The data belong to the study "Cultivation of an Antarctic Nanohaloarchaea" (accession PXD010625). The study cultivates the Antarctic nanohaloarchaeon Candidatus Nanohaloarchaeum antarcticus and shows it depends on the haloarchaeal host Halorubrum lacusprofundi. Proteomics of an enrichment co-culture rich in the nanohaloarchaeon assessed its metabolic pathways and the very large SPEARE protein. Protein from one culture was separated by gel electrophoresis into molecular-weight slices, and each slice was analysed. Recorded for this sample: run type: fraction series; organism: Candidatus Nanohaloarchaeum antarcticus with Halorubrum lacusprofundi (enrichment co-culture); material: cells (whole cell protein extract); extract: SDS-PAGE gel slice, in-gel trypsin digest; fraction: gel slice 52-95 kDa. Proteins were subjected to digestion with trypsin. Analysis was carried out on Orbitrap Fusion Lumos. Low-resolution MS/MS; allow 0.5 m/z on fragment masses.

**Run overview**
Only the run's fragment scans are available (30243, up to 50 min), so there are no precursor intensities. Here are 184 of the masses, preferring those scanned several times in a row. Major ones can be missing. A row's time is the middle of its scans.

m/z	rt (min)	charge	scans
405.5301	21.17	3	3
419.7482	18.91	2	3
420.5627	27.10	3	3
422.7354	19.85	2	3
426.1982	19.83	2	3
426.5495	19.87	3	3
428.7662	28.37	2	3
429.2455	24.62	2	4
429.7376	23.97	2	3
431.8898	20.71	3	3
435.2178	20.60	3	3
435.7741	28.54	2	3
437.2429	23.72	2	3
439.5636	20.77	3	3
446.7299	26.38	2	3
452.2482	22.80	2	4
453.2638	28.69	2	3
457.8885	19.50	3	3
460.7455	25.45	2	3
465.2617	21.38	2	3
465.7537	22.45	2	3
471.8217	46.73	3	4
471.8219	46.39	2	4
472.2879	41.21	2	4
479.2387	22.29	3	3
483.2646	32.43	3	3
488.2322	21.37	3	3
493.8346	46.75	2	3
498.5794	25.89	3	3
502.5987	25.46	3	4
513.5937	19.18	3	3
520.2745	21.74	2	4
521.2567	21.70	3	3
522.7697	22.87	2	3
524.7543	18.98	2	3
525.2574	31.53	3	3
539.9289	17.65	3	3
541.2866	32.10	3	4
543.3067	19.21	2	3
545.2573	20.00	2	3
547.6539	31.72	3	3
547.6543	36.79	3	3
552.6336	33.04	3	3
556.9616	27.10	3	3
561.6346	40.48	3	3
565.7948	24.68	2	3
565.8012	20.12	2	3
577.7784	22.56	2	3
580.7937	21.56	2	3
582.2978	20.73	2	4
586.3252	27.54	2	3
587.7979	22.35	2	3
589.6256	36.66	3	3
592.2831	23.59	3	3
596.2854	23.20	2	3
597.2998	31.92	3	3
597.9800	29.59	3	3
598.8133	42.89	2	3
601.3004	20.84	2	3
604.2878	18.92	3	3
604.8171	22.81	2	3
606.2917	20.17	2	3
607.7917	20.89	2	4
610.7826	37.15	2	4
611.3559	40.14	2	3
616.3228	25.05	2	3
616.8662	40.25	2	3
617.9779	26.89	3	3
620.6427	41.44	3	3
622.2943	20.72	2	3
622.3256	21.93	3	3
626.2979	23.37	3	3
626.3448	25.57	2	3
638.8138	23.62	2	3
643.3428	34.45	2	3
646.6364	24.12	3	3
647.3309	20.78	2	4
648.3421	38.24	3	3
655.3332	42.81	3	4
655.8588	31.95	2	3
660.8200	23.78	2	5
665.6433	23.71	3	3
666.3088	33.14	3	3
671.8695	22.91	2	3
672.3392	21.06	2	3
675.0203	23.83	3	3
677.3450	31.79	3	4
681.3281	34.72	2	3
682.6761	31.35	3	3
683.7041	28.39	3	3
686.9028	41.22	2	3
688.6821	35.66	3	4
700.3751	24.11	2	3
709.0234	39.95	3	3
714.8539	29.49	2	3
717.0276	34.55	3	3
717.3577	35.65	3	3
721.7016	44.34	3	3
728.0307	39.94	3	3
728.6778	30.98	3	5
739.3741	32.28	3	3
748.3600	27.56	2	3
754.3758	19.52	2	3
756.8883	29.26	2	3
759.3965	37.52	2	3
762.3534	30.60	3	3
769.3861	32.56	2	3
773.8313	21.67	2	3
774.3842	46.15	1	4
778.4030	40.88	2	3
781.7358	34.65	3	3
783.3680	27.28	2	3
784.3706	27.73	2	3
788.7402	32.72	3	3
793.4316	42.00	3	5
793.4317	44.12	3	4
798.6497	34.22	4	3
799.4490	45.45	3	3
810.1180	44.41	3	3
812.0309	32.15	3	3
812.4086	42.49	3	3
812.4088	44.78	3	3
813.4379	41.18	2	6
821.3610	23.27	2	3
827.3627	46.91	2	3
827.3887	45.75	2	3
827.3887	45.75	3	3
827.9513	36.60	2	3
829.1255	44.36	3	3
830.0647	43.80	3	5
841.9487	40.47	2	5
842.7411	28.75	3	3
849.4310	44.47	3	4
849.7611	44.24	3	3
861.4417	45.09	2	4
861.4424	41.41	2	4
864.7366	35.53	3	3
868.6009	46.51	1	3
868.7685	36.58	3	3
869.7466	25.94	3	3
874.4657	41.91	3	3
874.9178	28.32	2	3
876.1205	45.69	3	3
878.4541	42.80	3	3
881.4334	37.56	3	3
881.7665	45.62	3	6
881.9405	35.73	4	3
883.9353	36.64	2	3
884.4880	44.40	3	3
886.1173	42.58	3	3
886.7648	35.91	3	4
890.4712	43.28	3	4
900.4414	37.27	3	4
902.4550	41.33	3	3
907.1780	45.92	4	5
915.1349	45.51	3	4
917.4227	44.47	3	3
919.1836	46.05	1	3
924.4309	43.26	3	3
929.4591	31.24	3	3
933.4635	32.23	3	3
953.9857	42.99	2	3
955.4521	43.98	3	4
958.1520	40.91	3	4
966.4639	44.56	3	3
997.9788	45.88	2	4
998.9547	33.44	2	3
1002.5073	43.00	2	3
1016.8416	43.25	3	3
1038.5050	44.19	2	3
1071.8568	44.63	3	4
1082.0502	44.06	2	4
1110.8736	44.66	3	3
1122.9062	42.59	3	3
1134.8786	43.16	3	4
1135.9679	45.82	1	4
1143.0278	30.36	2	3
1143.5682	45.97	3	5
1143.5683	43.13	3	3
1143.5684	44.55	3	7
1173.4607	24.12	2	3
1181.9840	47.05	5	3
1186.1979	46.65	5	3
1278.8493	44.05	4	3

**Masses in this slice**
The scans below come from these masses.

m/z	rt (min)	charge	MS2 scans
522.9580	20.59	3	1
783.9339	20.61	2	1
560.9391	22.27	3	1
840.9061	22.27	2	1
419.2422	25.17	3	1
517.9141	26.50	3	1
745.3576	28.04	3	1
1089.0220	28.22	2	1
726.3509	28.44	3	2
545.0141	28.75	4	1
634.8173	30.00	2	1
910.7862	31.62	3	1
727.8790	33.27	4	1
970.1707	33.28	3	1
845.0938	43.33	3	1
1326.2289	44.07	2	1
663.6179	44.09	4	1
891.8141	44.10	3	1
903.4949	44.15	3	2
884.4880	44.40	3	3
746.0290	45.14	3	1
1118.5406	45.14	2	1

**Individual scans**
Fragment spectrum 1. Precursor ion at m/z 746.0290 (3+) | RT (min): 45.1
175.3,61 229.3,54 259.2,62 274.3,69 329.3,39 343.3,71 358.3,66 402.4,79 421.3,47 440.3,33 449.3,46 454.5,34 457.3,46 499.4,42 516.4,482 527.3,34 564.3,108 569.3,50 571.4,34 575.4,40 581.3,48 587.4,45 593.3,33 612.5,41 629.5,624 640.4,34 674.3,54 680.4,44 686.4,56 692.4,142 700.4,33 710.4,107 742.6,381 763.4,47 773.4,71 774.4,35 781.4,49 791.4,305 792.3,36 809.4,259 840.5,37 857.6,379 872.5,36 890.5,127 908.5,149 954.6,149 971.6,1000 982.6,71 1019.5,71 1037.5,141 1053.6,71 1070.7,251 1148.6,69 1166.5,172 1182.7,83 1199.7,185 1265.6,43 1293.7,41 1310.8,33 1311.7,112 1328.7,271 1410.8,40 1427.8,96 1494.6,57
Peak identities: 175.3 [y(1) +R], 274.3 [y(2) +V], 402.4 [y(3) +Q], 516.4 [y(4) +N], 629.5 [y(5) +L], 742.6 [y(6) +L], 857.6 [y(7) +D], 971.6 [y(8) +N], 1070.7 [y(9) +V], 1199.7 [y(10) +E], 1328.7 [y(11) +E], 1427.8 [y(12) +V], 710.4 [b(6)], 809.4 [b(7) +V], 908.5 [b(8) +V], 1037.5 [b(9) +E], 1166.5 [b(10) +E], 1265.6 [b(11) +V], 1494.6 [b(13) +ND], 499.4 [y(4)-NH3], 612.5 [y(5)-NH3], 840.5 [y(7)-NH3], 954.6 [y(8)-NH3], 1053.6 [y(9)-NH3], 1182.7 [y(10)-NH3], 1310.8 [y(11)-H2O], 1311.7 [y(11)-NH3], 1410.8 [y(12)-NH3], 449.3 [b(4)-H2O], 564.3 [b(5)-H2O], 692.4 [b(6)-H2O], 791.4 [b(7)-H2O], 890.5 [b(8)-H2O], 1019.5 [b(9)-H2O], 1148.6 [b(10)-H2O], 781.4 [a(7)]
Best candidate: ESSYDQVVEEVNDLLNQVR, high

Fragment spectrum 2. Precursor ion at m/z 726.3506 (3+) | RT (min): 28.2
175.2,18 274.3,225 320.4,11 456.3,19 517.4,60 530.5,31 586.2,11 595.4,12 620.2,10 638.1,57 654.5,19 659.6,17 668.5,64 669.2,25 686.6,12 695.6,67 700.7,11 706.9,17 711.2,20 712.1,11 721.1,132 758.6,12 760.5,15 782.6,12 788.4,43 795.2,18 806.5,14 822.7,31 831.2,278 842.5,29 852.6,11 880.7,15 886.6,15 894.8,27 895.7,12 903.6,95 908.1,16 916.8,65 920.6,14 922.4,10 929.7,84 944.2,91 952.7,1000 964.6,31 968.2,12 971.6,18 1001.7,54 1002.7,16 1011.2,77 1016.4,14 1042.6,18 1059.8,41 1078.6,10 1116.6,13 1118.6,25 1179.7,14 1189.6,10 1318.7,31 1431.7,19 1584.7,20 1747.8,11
Peak identities: 274.3 [y(2) +VR], 517.4 [y(4) +QD], 842.5 [y(7) +IPD], 1118.6 [y(9) +FE], 638.1 [y(10)++ +R], 695.6 [y(11)++ +D], 929.7 [y(16)++], 1011.2 [y(17)++ +Y], 788.4 [b(7)], 903.6 [b(8) +D], 530.5 [b(9)++ +R], 831.2 [b(14)++], 894.8 [b(15)++ +Q], 952.7 [b(16)++ +D], 1318.7 [b(11)-NH3], 944.2 [b(16)-NH3++]
Best candidate: RYPGGQEDRFEIPDQDVR, high

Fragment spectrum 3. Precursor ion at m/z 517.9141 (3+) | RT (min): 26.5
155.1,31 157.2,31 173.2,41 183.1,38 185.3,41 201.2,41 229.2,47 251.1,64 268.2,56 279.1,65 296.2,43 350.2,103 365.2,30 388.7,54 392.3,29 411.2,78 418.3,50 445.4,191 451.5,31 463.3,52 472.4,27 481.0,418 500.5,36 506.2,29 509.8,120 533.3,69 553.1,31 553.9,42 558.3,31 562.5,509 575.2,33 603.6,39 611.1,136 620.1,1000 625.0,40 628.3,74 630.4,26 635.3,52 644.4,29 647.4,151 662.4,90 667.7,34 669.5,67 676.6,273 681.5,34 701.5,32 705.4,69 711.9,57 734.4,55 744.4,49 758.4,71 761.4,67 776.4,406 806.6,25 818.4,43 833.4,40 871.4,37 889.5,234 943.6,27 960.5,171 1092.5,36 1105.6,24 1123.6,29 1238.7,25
Peak identities: 705.4 [y(6)], 889.5 [y(8) +LA], 445.4 [y(8)++], 960.5 [y(9) +A], 481.0 [y(9)++], 1123.6 [y(10) +Y], 562.5 [y(10)++], 1238.7 [y(11) +D], 620.1 [y(11)++], 676.6 [y(12)++ +I], 711.9 [y(13)++ +A], 201.2 [b(2) +EA], 871.4 [y(8)-H2O], 611.1 [y(11)-H2O++], 183.1 [b(2)-H2O], 411.2 [b(4)-H2O], 173.2 [a(2)], 635.3 [a(6)], 776.4 [y(7) or b(7)]
Best candidate: EAIDYALANDRDSV, high

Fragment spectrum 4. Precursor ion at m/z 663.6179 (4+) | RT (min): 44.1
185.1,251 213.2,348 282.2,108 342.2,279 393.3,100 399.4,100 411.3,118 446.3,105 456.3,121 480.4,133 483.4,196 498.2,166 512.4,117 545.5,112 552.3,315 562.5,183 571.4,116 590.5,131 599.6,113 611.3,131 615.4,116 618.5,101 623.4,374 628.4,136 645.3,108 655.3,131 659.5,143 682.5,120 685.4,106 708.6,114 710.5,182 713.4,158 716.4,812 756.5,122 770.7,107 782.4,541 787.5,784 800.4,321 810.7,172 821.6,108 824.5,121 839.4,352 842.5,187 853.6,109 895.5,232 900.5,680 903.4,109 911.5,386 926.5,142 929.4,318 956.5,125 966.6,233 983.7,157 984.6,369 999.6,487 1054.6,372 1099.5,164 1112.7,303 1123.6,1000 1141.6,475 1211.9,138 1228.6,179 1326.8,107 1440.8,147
Peak identities: 446.3 [y(4)], 545.5 [y(5) +V], 716.4 [y(7) +GN], 787.5 [y(8) +A], 900.5 [y(9) +L], 999.6 [y(10) +V], 1112.7 [y(11) +I], 1326.8 [y(13) +DV], 213.2 [b(2) +VL], 342.2 [b(3) +E], 552.3 [b(5) +PI], 623.4 [b(6) +A], 710.5 [b(7) +S], 839.4 [b(8) +E], 926.5 [b(9) +S], 983.7 [b(10) +G], 1054.6 [b(11) +A], 1141.6 [b(12) +S], 1440.8 [b(15) +IAD], 770.7 [b(16)++ +V], 185.1 [a(2)], 411.3 [a(4)], 1211.9 [y(12) or y(25)-NH3++]
Best candidate: VLEPIASESGASIADVIVLAGNVGIEK, high

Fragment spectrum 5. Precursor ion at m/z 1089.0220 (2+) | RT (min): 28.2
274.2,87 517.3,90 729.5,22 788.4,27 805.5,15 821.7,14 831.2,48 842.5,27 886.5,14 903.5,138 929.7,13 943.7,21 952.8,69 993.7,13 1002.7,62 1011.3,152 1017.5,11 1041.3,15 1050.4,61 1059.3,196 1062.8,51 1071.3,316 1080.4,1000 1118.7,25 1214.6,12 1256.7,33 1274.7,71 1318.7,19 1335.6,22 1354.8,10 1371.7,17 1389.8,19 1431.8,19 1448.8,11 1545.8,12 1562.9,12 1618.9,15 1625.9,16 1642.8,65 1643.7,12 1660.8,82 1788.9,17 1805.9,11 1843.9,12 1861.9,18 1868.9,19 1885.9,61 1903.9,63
Same neutral mass as scan 2, in a different charge state and at about the same time. The peaks in common include scan 2's b(7), b(8), b(14)++, y(2), y(4), y(7), y(9) and y(17)++.
Peak identities: 274.2 [y(2) +VR], 517.3 [y(4) +QD], 729.5 [y(6) +PD], 842.5 [y(7) +I], 1118.7 [y(9) +FE], 1274.7 [y(10) +R], 1011.3 [y(17)++], 788.4 [b(7)], 903.5 [b(8) +D], 1335.6 [b(11) +RFE], 1545.8 [b(13) +IP], 1660.8 [b(14) +D], 831.2 [b(14)++], 1788.9 [b(15) +Q], 1903.9 [b(16) +D], 1256.7 [y(10)-H2O], 1371.7 [y(11)-H2O], 1318.7 [b(11)-NH3], 1431.8 [b(12)-NH3], 1642.8 [b(14)-H2O], 1885.9 [b(16)-H2O], 1080.4 [precursor-H2O++]
Best candidate: RYPGGQEDRFEIPDQDVR, high

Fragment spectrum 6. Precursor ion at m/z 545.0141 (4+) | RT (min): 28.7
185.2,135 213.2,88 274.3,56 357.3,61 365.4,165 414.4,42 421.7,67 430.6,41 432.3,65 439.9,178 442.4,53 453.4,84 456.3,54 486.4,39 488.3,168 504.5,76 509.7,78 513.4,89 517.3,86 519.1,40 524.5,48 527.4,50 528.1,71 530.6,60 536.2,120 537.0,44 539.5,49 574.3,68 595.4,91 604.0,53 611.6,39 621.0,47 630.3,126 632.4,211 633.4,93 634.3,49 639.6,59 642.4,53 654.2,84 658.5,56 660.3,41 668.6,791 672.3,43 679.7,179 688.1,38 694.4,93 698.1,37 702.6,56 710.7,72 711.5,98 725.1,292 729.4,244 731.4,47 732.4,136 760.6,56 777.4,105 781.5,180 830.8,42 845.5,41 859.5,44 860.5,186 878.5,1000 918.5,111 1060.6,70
The same neutral mass as scan 5, at another charge. Shared peaks include that scan's y(2), y(4) and y(6).
Peak identities: 274.3 [y(2) +VR], 517.3 [y(4) +QD], 632.4 [y(5) +D], 729.4 [y(6) +P], 365.4 [y(6)++], 604.0 [b(10)++], 725.1 [b(12)++ +EI], 711.5 [y(6)-H2O], 456.3 [b(4)-H2O], 513.4 [b(5)-H2O], 642.4 [b(6)-NH3], 668.6 [b(11)++ or b(17)+++], 633.4 [y(5) M+1]
Best candidate: RYPGGQEDRFEIPDQDVR, fairly high

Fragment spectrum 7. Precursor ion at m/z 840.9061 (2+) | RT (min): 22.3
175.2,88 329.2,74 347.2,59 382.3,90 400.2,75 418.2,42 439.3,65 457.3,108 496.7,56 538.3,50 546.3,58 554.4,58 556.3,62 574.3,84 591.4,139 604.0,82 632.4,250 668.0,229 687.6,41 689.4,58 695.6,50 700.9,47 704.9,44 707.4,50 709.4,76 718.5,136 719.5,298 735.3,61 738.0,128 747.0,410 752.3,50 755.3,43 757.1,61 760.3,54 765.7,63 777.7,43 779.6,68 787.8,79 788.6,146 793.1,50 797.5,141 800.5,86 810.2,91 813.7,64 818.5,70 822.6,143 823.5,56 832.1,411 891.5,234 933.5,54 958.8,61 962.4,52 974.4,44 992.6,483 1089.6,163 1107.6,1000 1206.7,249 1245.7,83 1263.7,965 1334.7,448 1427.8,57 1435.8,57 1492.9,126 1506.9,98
Peak identities: 175.2 [y(1) +R], 591.4 [y(5)], 719.5 [y(6) +K], 891.5 [y(8) +GD], 992.6 [y(9) +T], 496.7 [y(9)++], 1107.6 [y(10) +D], 554.4 [y(10)++], 1206.7 [y(11) +V], 604.0 [y(11)++], 1263.7 [y(12) +G], 632.4 [y(12)++], 1334.7 [y(13) +A], 668.0 [y(13)++], 1435.8 [y(14) +T], 718.5 [y(14)++], 1492.9 [y(15) +G], 747.0 [y(15)++], 797.5 [y(16)++ +T], 347.2 [b(4)], 418.2 [b(5) +A], 574.3 [b(7) +GV], 689.4 [b(8) +D], 962.4 [b(11) +TGD], 1506.9 [b(16)], 1089.6 [y(10)-H2O], 1245.7 [y(12)-H2O], 709.4 [y(14)-H2O++], 738.0 [y(15)-H2O++], 788.6 [y(16)-H2O++], 329.2 [b(4)-H2O], 400.2 [b(5)-H2O], 457.3 [b(6)-H2O], 556.3 [b(7)-H2O], 832.1 [precursor-H2O++]
Best candidate: STGTAGVDTGDKSTLDR, high

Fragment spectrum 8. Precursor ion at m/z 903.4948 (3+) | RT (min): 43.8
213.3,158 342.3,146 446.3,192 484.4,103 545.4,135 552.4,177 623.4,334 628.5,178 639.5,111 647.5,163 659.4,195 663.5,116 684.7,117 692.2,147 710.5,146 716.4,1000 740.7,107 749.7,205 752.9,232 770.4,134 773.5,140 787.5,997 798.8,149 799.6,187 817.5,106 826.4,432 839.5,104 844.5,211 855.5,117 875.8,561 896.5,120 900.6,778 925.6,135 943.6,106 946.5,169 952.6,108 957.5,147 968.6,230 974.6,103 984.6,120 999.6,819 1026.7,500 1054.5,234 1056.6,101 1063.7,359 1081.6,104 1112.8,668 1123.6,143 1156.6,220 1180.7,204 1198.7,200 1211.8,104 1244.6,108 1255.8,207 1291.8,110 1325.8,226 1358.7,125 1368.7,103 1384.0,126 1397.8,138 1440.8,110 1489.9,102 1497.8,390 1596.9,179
Peak identities: 446.3 [y(4)], 545.4 [y(5) +V], 659.4 [y(6) +N], 716.4 [y(7) +G], 787.5 [y(8) +A], 900.6 [y(9) +L], 999.6 [y(10) +V], 1112.8 [y(11) +I], 1211.8 [y(12) +V], 1384.0 [y(13) +D[+57.0215]], 213.3 [b(2) +VL], 342.3 [b(3) +E], 552.4 [b(5) +PI], 623.4 [b(6) +A], 710.5 [b(7) +S], 839.5 [b(8) +E], 1054.5 [b(11) +SGA], 1325.8 [b(14) +SIA], 663.5 [b(14)++], 1497.8 [b(15) +D[+57.0215]], 749.7 [b(15)++], 1596.9 [b(16) +V], 855.5 [b(17)++ +I], 770.4 [y(8)-NH3], 1123.6 [b(12)-H2O], 952.6 [b(19)-H2O++]
Best candidate: VLEPIASESGASIAD[+57.0215]VIVLAGNVGIEK, very low; alternatively VLEPIASE[+57.0215]SGASIADVIVLAGNVGIEK, very low

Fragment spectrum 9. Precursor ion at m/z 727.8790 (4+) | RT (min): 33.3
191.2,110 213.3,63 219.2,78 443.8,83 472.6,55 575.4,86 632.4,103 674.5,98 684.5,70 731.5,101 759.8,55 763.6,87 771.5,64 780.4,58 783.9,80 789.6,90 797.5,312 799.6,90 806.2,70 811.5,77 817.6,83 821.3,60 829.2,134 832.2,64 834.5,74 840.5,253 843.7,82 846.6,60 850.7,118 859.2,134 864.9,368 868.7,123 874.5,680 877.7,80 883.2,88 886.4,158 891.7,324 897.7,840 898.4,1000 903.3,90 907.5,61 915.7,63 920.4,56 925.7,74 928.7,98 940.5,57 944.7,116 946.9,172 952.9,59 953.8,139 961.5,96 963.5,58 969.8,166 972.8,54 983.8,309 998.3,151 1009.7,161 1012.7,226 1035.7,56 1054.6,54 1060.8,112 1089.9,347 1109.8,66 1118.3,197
Peak identities: -
Best candidate: no reliable match

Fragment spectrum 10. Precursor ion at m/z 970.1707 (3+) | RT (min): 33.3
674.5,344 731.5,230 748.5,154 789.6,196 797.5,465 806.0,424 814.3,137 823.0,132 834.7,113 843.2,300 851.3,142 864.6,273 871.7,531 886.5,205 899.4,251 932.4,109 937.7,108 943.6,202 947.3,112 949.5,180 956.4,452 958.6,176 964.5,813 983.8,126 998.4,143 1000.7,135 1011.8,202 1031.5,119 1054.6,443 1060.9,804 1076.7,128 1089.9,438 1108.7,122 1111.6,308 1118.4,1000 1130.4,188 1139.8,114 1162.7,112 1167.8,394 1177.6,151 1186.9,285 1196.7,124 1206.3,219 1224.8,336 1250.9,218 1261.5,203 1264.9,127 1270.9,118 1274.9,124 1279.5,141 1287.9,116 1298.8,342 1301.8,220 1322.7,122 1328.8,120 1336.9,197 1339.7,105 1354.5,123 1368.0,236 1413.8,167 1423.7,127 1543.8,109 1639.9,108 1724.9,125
Peak identities: 674.5 [y(6)], 943.6 [y(8) +PD[+57.0215]], 1111.6 [y(10) +PA], 1339.7 [y(12) +DI], 748.5 [y(13)++ +R], 806.0 [y(14)++ +D], 1060.9 [y(19)++], 789.6 [b(7)], 886.5 [b(8) +P], 1298.8 [b(12)], 1413.8 [b(13) +D], 843.2 [b(15)++ +RD], 983.8 [b(18)++ +IPA], 1118.4 [b(20)++ +PD[+57.0215]], 1167.8 [b(21)++ +V], 1368.0 [b(25)++], 1322.7 [y(12)-NH3], 1250.9 [y(22)-H2O++], 1336.9 [y(24)-H2O++], 899.4 [b(16)++ or y(16)++], 1224.8 [y(11) or b(22)++], 964.5 [precursor-H2O+++]
Best candidate: AFATELRPLIGEDRDIPAPD[+57.0215]VNTGQR, very low; alternatively AFATELRPLIGEDRD[+57.0215]IPAPDVNTGQR, very low

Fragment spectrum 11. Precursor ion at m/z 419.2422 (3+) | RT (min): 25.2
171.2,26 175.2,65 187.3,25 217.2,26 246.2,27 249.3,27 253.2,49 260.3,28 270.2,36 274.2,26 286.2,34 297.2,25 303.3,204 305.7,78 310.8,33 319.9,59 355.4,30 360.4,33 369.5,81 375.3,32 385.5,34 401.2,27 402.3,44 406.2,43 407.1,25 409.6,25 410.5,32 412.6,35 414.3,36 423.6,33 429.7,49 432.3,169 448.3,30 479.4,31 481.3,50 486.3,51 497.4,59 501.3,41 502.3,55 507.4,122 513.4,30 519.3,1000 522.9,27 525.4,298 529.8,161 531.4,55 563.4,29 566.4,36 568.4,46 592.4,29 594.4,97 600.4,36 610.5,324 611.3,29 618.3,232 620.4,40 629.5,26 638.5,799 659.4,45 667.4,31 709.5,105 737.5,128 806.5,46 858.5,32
Peak identities: 175.2 [y(1) +R], 246.2 [y(2) +A], 303.3 [y(3) +G], 432.3 [y(4) +E], 519.3 [y(5) +S], 618.3 [y(6) +V], 270.2 [b(2) +LR], 525.4 [b(5) +PGT], 638.5 [b(6) +L], 737.5 [b(7) +V], 369.5 [b(7)++], 286.2 [y(3)-NH3], 414.3 [y(4)-H2O], 501.3 [y(5)-H2O], 502.3 [y(5)-NH3], 253.2 [b(2)-NH3], 507.4 [b(5)-H2O], 806.5 [b(8)-H2O], 709.5 [a(7)]
Best candidate: LRPGTLVSEGAR, high

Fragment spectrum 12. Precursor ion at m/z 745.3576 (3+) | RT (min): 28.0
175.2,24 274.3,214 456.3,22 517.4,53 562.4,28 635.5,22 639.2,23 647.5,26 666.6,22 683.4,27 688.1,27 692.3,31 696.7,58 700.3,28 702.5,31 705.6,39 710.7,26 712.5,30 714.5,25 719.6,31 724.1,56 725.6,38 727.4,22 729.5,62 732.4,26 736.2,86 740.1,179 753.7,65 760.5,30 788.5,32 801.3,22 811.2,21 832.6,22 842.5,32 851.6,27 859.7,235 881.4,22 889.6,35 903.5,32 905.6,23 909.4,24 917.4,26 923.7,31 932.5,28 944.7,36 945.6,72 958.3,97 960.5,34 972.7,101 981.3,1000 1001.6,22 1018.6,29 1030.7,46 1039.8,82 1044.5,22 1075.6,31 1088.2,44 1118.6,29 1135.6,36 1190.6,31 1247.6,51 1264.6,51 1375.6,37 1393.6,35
Peak identities: 175.2 [y(1) +R], 274.3 [y(2) +V], 517.4 [y(4) +QD], 729.5 [y(6) +PD], 842.5 [y(7) +I], 1118.6 [y(9) +FE], 724.1 [y(11)++ +D[+57.0215]R], 958.3 [y(16)++], 1039.8 [y(17)++ +Y], 960.5 [b(8)], 859.7 [b(14)++], 923.7 [b(15)++ +Q], 981.3 [b(16)++ +D], 456.3 [b(4)-H2O]
Best candidate: RYPGGQED[+57.0215]RFEIPDQDVR, low; alternatively RYPGGQE[+57.0215]DRFEIPDQDVR, very low; alternatively RYPGGQEDRFE[+57.0215]IPDQDVR, very low

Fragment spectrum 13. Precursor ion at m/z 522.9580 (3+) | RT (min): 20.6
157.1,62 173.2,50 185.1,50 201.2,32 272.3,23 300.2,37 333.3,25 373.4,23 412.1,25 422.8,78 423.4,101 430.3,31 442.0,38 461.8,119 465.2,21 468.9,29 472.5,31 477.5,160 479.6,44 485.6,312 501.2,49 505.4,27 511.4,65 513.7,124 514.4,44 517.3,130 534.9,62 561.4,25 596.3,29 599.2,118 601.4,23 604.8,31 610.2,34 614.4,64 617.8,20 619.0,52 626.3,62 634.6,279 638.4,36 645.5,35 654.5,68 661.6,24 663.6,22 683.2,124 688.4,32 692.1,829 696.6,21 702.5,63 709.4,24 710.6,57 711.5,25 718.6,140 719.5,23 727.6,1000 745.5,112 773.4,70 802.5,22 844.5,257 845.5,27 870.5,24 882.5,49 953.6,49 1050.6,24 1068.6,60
Peak identities: 333.3 [y(3) +SVK], 688.4 [y(6) +NKL], 745.5 [y(7) +G], 373.4 [y(7)++], 882.5 [y(8) +H], 442.0 [y(8)++], 953.6 [y(9) +A], 477.5 [y(9)++], 1068.6 [y(10) +D], 534.9 [y(10)++], 599.2 [y(11)++ +K], 634.6 [y(12)++ +A], 423.4 [y(12)+++], 692.1 [y(13)++ +D], 461.8 [y(13)+++], 727.6 [y(14)++ +A], 485.6 [y(14)+++], 185.1 [b(2) +IA], 300.2 [b(3) +D], 614.4 [b(6) +AKD], 561.4 [b(11)++], 661.6 [b(13)++ +LS], 683.2 [y(13)-H2O++], 718.6 [y(14)-H2O++], 596.3 [b(6)-H2O], 157.1 [a(2)], 517.3 [precursor-H2O+++]
Best candidate: IADAKDAHGNKLSVK, high

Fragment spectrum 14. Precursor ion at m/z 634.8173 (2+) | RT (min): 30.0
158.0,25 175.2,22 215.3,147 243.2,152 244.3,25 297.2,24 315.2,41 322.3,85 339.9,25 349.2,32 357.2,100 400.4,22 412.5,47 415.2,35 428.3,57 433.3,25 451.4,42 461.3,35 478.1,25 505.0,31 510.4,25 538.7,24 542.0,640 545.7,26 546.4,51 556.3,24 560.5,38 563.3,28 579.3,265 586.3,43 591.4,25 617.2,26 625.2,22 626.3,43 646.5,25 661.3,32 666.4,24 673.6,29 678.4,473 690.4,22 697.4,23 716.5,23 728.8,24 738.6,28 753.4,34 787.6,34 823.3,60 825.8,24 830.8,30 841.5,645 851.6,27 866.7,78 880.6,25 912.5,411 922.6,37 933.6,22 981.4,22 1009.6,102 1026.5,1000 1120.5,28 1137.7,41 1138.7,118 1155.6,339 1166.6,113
Peak identities: 175.2 [y(1) +R], 322.3 [y(2) +F], 451.4 [y(3) +E], 579.3 [y(4) +Q], 678.4 [y(5) +V], 339.9 [y(5)++], 841.5 [y(6) +Y], 912.5 [y(7) +A], 1026.5 [y(8) +N], 1155.6 [y(9) +E], 243.2 [b(2) +IE], 357.2 [b(3) +N], 428.3 [b(4) +A], 591.4 [b(5) +Y], 690.4 [b(6) +V], 433.3 [y(3)-H2O], 661.3 [y(5)-NH3], 1009.6 [y(8)-NH3], 1137.7 [y(9)-H2O], 1138.7 [y(9)-NH3], 215.3 [a(2)], 400.4 [a(4)], 563.3 [a(5)]
Best candidate: IENAYVQEFR, high

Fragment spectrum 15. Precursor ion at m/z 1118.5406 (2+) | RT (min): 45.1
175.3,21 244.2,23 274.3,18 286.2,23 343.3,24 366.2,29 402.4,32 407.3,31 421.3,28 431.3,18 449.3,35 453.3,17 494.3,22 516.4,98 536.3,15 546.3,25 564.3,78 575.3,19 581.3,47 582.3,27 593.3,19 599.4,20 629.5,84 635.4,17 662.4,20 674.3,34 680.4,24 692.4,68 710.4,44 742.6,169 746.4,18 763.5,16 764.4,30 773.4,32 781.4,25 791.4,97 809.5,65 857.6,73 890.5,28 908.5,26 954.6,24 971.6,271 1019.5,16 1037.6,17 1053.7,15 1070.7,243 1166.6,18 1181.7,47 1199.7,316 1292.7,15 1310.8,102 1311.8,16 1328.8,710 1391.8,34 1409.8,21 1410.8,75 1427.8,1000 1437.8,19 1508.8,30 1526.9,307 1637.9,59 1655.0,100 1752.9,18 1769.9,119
The same neutral mass as scan 1, at another charge and at about the same time. The peaks in common include scan 1's y(5), y(6), y(7), y(8), y(9), y(10), y(11) and y(12).
Peak identities: 175.3 [y(1) +R], 274.3 [y(2) +V], 402.4 [y(3) +Q], 516.4 [y(4) +N], 629.5 [y(5) +L], 742.6 [y(6) +L], 857.6 [y(7) +D], 971.6 [y(8) +N], 1070.7 [y(9) +V], 1199.7 [y(10) +E], 1328.8 [y(11) +E], 1427.8 [y(12) +V], 1526.9 [y(13) +V], 1655.0 [y(14) +Q], 1769.9 [y(15) +D], 582.3 [b(5)], 710.4 [b(6) +Q], 809.5 [b(7) +V], 908.5 [b(8) +V], 1037.6 [b(9) +E], 1166.6 [b(10) +E], 954.6 [y(8)-NH3], 1053.7 [y(9)-NH3], 1181.7 [y(10)-H2O], 1310.8 [y(11)-H2O], 1409.8 [y(12)-H2O], 1410.8 [y(12)-NH3], 1508.8 [y(13)-H2O], 1637.9 [y(14)-NH3], 1752.9 [y(15)-NH3], 286.2 [b(3)-H2O], 449.3 [b(4)-H2O], 564.3 [b(5)-H2O], 692.4 [b(6)-H2O], 791.4 [b(7)-H2O], 890.5 [b(8)-H2O], 1019.5 [b(9)-H2O], 781.4 [a(7)]
Best candidate: ESSYDQVVEEVNDLLNQVR, high

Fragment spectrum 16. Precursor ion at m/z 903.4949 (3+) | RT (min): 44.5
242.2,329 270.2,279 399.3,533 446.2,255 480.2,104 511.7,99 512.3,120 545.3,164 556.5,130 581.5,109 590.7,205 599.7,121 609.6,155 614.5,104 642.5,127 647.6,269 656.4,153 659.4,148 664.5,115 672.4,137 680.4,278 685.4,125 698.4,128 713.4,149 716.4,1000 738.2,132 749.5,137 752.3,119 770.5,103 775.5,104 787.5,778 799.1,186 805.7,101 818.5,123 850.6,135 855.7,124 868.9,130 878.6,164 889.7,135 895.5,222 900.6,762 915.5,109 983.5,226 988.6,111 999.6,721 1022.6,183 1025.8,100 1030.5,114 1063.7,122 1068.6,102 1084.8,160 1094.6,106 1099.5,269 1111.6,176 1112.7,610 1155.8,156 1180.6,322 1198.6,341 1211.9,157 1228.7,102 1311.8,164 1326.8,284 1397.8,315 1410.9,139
Peak identities: 446.2 [y(4)], 545.3 [y(5) +V], 659.4 [y(6) +N], 716.4 [y(7) +G], 787.5 [y(8) +A], 900.6 [y(9) +L], 999.6 [y(10) +V], 1112.7 [y(11) +I], 1211.9 [y(12) +V], 1326.8 [y(13) +D], 1397.8 [y(14) +A], 1155.8 [y(24)++], 270.2 [b(2) +[+57.0215]-VL], 399.3 [b(3) +E], 680.4 [b(6) +PIA], 983.5 [b(9) +SES], 1111.6 [b(11) +GA], 1198.6 [b(12) +S], 1311.8 [b(13) +I], 656.4 [b(13)++], 799.1 [b(16)++ +ADV], 855.7 [b(17)++ +I], 1025.8 [b(21)++], 698.4 [y(7)-H2O], 770.5 [y(8)-NH3], 1022.6 [b(10)-H2O], 1180.6 [b(12)-H2O], 647.6 [b(13)-H2O++], 242.2 [a(2)], 749.5 [b(15)++ or b(7)-H2O]
Best candidate: [+57.0215]-VLEPIASESGASIADVIVLAGNVGIEK, low; alternatively VLE[+57.0215]PIASESGASIADVIVLAGNVGIEK, very low

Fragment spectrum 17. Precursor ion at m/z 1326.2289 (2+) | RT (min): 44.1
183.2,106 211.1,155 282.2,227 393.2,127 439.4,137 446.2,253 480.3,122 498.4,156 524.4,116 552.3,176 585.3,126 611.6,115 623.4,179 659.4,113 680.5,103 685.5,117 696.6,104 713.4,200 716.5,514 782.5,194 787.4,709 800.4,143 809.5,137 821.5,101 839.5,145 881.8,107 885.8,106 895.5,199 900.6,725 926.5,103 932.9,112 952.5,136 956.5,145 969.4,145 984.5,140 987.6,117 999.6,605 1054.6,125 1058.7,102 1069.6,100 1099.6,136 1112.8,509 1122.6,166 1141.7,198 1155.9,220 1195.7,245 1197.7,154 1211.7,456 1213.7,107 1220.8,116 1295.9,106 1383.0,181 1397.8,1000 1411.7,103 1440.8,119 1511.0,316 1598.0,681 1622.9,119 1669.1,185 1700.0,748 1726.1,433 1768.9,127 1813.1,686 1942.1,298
Same neutral mass as scan 4, in a different charge state and at about the same time. The peaks in common include that scan's b(12), b(15), y(4), y(7), y(8), y(9), y(10) and y(11).
Peak identities: 446.2 [y(4)], 659.4 [y(6) +NV], 716.5 [y(7) +G], 787.4 [y(8) +A], 900.6 [y(9) +L], 999.6 [y(10) +V], 1112.8 [y(11) +I], 1211.7 [y(12) +V], 1397.8 [y(14) +AD], 1511.0 [y(15) +I], 1598.0 [y(16) +S], 1669.1 [y(17) +A], 1726.1 [y(18) +G], 1813.1 [y(19) +S], 1942.1 [y(20) +E], 1155.9 [y(24)++], 439.4 [b(4)], 552.3 [b(5) +I], 623.4 [b(6) +A], 839.5 [b(8) +SE], 926.5 [b(9) +S], 1054.6 [b(11) +GA], 1141.7 [b(12) +S], 1440.8 [b(15) +IAD], 821.5 [b(8)-H2O], 524.4 [a(5)]
Best candidate: VLEPIASESGASIADVIVLAGNVGIEK, high

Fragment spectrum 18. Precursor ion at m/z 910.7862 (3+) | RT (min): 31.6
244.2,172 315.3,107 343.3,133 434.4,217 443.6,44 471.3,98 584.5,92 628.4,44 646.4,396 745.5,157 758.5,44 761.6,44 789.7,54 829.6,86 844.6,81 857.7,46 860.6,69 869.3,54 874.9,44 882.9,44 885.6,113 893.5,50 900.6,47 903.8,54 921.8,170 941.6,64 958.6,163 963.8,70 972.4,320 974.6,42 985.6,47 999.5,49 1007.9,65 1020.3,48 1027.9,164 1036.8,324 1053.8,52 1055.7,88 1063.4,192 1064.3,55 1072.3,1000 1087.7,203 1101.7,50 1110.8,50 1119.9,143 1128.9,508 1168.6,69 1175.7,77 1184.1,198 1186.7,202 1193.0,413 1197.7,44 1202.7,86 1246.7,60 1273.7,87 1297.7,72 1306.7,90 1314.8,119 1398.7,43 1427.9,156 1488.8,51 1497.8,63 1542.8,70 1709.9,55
Peak identities: -
Best candidate: unidentified

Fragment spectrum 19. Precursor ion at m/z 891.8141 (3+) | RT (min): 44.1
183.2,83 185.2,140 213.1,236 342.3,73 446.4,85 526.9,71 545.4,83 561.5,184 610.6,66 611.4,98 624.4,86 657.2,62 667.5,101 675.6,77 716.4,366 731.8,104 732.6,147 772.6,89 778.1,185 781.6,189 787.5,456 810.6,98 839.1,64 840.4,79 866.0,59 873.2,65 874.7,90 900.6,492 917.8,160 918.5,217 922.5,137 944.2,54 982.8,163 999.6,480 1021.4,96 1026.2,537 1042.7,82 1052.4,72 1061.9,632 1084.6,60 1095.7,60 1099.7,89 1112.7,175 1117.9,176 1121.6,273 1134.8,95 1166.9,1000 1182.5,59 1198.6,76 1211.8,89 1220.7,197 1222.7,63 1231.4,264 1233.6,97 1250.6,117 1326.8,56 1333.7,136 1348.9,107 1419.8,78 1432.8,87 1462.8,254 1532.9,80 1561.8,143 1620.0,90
Relative to scan 17, this peptide measures about 21.98 Da heavier. Recurring here: scan 17's y(4), y(7), y(8), y(9), y(10), y(11) and y(12). Shifted by that mass, divided by the ion's charge: scan 17's b(15) to 1462.8, y(14) to 1419.8, y(15) to 1532.9, y(16) to 1620.0, y(24)++ to 1166.9.
Peak identities: 446.4 [y(4)], 545.4 [y(5) +V], 716.4 [y(7) +GN], 787.5 [y(8) +A], 900.6 [y(9) +L], 999.6 [y(10) +V], 1112.7 [y(11) +I], 1211.8 [y(12) +V], 1348.9 [y(13) +D[+21.9819]], 1419.8 [y(14) +A], 1532.9 [y(15) +I], 1620.0 [y(16) +S], 810.6 [y(16)++], 874.7 [y(18)++ +GA], 918.5 [y(19)++ +S], 982.8 [y(20)++ +E], 1026.2 [y(21)++ +S], 1061.9 [y(22)++ +A], 1166.9 [y(24)++ +PI], 1231.4 [y(25)++ +E], 213.1 [b(2) +VL], 342.3 [b(3) +E], 1462.8 [b(15)], 731.8 [b(15)++], 1561.8 [b(16) +V], 781.6 [b(16)++], 944.2 [b(19)++ +IVL], 1095.7 [y(11)-NH3], 772.6 [b(16)-H2O++], 185.2 [a(2)]
Best candidate: VLEPIASESGASIADVIVLAGNVGIEK plus a sodium ion in place of a proton (+21.982 Da), site not determined, fairly high

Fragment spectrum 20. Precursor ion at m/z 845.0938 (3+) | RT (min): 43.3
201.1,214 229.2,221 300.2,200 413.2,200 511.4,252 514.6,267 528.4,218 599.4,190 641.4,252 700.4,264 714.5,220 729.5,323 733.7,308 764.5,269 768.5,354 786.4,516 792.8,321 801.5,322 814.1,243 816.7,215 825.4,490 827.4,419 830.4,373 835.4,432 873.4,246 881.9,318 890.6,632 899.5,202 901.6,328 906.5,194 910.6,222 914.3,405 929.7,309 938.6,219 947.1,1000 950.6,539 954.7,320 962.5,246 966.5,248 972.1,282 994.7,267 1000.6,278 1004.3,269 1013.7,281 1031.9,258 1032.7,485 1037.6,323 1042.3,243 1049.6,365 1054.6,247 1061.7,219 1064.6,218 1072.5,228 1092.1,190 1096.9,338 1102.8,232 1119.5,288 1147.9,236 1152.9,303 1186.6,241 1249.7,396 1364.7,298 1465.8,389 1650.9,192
Peak identities: 764.5 [y(6)], 835.4 [y(7) +A], 950.6 [y(8) +D], 1049.6 [y(9) +V], 1249.7 [y(11) +EA], 1364.7 [y(12) +D], 1465.8 [y(13) +T], 733.7 [y(13)++], 1650.9 [y(15) +NA], 890.6 [y(16)++ +E], 947.1 [y(17)++ +I], 1031.9 [y(19)++ +GI], 1096.9 [y(20)++ +E], 1152.9 [y(21)++ +L], 229.2 [b(2) +EV], 528.4 [b(5) +LEG], 641.4 [b(6) +I], 792.8 [b(15)++], 599.4 [y(5)-H2O], 994.7 [y(18)-H2O++], 201.1 [a(2)]
Best candidate: EVLEGIIENATDEAVDAFKDQVK, high

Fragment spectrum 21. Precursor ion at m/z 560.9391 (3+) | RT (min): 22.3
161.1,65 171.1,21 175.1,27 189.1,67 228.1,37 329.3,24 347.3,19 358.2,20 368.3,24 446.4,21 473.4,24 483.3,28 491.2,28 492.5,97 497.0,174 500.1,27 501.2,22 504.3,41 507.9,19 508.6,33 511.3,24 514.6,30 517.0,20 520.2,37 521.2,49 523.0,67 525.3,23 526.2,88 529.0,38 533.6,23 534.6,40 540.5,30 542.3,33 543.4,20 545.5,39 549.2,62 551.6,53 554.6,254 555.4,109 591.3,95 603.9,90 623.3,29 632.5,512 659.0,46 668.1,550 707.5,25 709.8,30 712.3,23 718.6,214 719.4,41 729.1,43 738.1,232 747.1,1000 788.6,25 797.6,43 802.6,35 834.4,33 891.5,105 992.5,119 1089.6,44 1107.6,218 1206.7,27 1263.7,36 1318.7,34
The same neutral mass as scan 7, at another charge and at about the same time. Recurring here: scan 7's y(11), y(11)++, y(12), y(12)++, y(13)++, y(14)++, y(15)++ and y(16)++.
Peak identities: 175.1 [y(1) +R], 504.3 [y(4) +TLD], 591.3 [y(5) +S], 834.4 [y(7) +DK], 891.5 [y(8) +G], 446.4 [y(8)++], 992.5 [y(9) +T], 497.0 [y(9)++], 1107.6 [y(10) +D], 554.6 [y(10)++], 1206.7 [y(11) +V], 603.9 [y(11)++], 1263.7 [y(12) +G], 632.5 [y(12)++], 668.1 [y(13)++ +A], 718.6 [y(14)++ +T], 747.1 [y(15)++ +G], 797.6 [y(16)++ +T], 189.1 [b(2) +ST], 347.3 [b(4) +GT], 1089.6 [y(10)-H2O], 738.1 [y(15)-H2O++], 492.5 [y(15)-H2O+++], 171.1 [b(2)-H2O], 228.1 [b(3)-H2O], 161.1 [a(2)], 555.4 [precursor-H2O+++]
Best candidate: STGTAGVDTGDKSTLDR, high

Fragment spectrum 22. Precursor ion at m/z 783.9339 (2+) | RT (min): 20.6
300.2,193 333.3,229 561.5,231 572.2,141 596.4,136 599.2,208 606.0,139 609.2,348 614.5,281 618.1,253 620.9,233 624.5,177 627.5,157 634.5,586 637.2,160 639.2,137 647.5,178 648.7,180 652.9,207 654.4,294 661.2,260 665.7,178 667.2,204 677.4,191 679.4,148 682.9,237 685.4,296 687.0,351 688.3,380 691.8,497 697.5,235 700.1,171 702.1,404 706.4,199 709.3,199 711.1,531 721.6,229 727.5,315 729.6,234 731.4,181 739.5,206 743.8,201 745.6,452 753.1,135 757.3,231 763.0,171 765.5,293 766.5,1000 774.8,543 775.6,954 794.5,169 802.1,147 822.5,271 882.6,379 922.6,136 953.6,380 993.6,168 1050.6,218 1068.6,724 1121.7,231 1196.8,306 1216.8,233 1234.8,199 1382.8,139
Same neutral mass as scan 13, in a different charge state and at about the same time. Shared peaks include scan 13's y(6), y(7), y(8), y(9), y(10), y(12)++, y(13)++ and y(14)++.
Peak identities: 333.3 [y(3) +SVK], 688.3 [y(6) +NKL], 745.6 [y(7) +G], 882.6 [y(8) +H], 953.6 [y(9) +A], 1068.6 [y(10) +D], 1196.8 [y(11) +K], 634.5 [y(12)++ +A], 1382.8 [y(13) +D], 691.8 [y(13)++], 727.5 [y(14)++ +A], 300.2 [b(3) +IAD], 614.5 [b(6) +AKD], 685.4 [b(7) +A], 822.5 [b(8) +H], 993.6 [b(10) +GN], 1121.7 [b(11) +K], 561.5 [b(11)++], 1234.8 [b(12) +L], 711.1 [b(14)++ +SV], 1050.6 [y(10)-H2O], 596.4 [b(6)-H2O], 1216.8 [b(12)-H2O], 794.5 [a(8)], 774.8 [precursor-H2O++]
Best candidate: IADAKDAHGNKLSVK, high

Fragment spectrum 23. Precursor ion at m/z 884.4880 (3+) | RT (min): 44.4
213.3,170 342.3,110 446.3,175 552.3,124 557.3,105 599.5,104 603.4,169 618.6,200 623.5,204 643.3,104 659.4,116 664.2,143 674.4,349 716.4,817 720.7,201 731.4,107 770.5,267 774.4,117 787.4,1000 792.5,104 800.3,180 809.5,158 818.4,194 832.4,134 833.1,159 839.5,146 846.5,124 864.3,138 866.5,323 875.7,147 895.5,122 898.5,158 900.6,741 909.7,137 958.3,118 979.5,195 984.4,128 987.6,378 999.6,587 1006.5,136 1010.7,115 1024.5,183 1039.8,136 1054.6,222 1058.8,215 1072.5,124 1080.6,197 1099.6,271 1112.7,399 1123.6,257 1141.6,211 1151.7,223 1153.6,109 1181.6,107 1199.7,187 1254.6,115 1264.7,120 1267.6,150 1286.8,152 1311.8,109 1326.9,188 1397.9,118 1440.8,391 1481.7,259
Same neutral mass as scan 4, in a different charge state and at about the same time. Recurring here: scan 4's b(15), y(4), y(7), y(8), y(9), y(10), y(11) and y(13).
Peak identities: 446.3 [y(4)], 659.4 [y(6) +NV], 716.4 [y(7) +G], 787.4 [y(8) +A], 900.6 [y(9) +L], 999.6 [y(10) +V], 1112.7 [y(11) +I], 1326.9 [y(13) +DV], 664.2 [y(13)++], 1397.9 [y(14) +A], 213.3 [b(2) +VL], 342.3 [b(3) +E], 552.3 [b(5) +PI], 623.5 [b(6) +A], 839.5 [b(8) +SE], 1054.6 [b(11) +SGA], 1141.6 [b(12) +S], 1254.6 [b(13) +I], 1440.8 [b(15) +AD], 770.5 [b(16)++ or y(8)-NH3]
Best candidate: VLEPIASESGASIADVIVLAGNVGIEK, high

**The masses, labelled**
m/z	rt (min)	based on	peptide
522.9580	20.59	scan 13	IADAKDAHGNKLSVK
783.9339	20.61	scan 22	IADAKDAHGNKLSVK
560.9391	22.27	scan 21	STGTAGVDTGDKSTLDR
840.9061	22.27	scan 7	STGTAGVDTGDKSTLDR
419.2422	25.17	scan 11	LRPGTLVSEGAR
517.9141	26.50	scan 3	EAIDYALANDRDSV
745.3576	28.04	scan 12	RYPGGQED[+57.0215]RFEIPDQDVR (only a guess)
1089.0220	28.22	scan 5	RYPGGQEDRFEIPDQDVR
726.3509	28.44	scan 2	RYPGGQEDRFEIPDQDVR
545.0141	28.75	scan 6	RYPGGQEDRFEIPDQDVR
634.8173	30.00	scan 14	IENAYVQEFR
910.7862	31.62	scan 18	no label
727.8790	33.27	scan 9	no label
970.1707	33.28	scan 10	AFATELRPLIGEDRDIPAPD[+57.0215]VNTGQR (only a guess)
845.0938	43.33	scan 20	EVLEGIIENATDEAVDAFKDQVK
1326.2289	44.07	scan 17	VLEPIASESGASIADVIVLAGNVGIEK
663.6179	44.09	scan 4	VLEPIASESGASIADVIVLAGNVGIEK
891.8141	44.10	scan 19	VLEPIASESGASIADVIVLAGNVGIEK + a sodium ion in place of a proton (+21.982 Da) (site open)
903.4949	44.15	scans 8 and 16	[+57.0215]-VLEPIASESGASIADVIVLAGNVGIEK (only a guess)
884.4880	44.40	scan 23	VLEPIASESGASIADVIVLAGNVGIEK
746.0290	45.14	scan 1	ESSYDQVVEEVNDLLNQVR
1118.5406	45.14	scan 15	ESSYDQVVEEVNDLLNQVR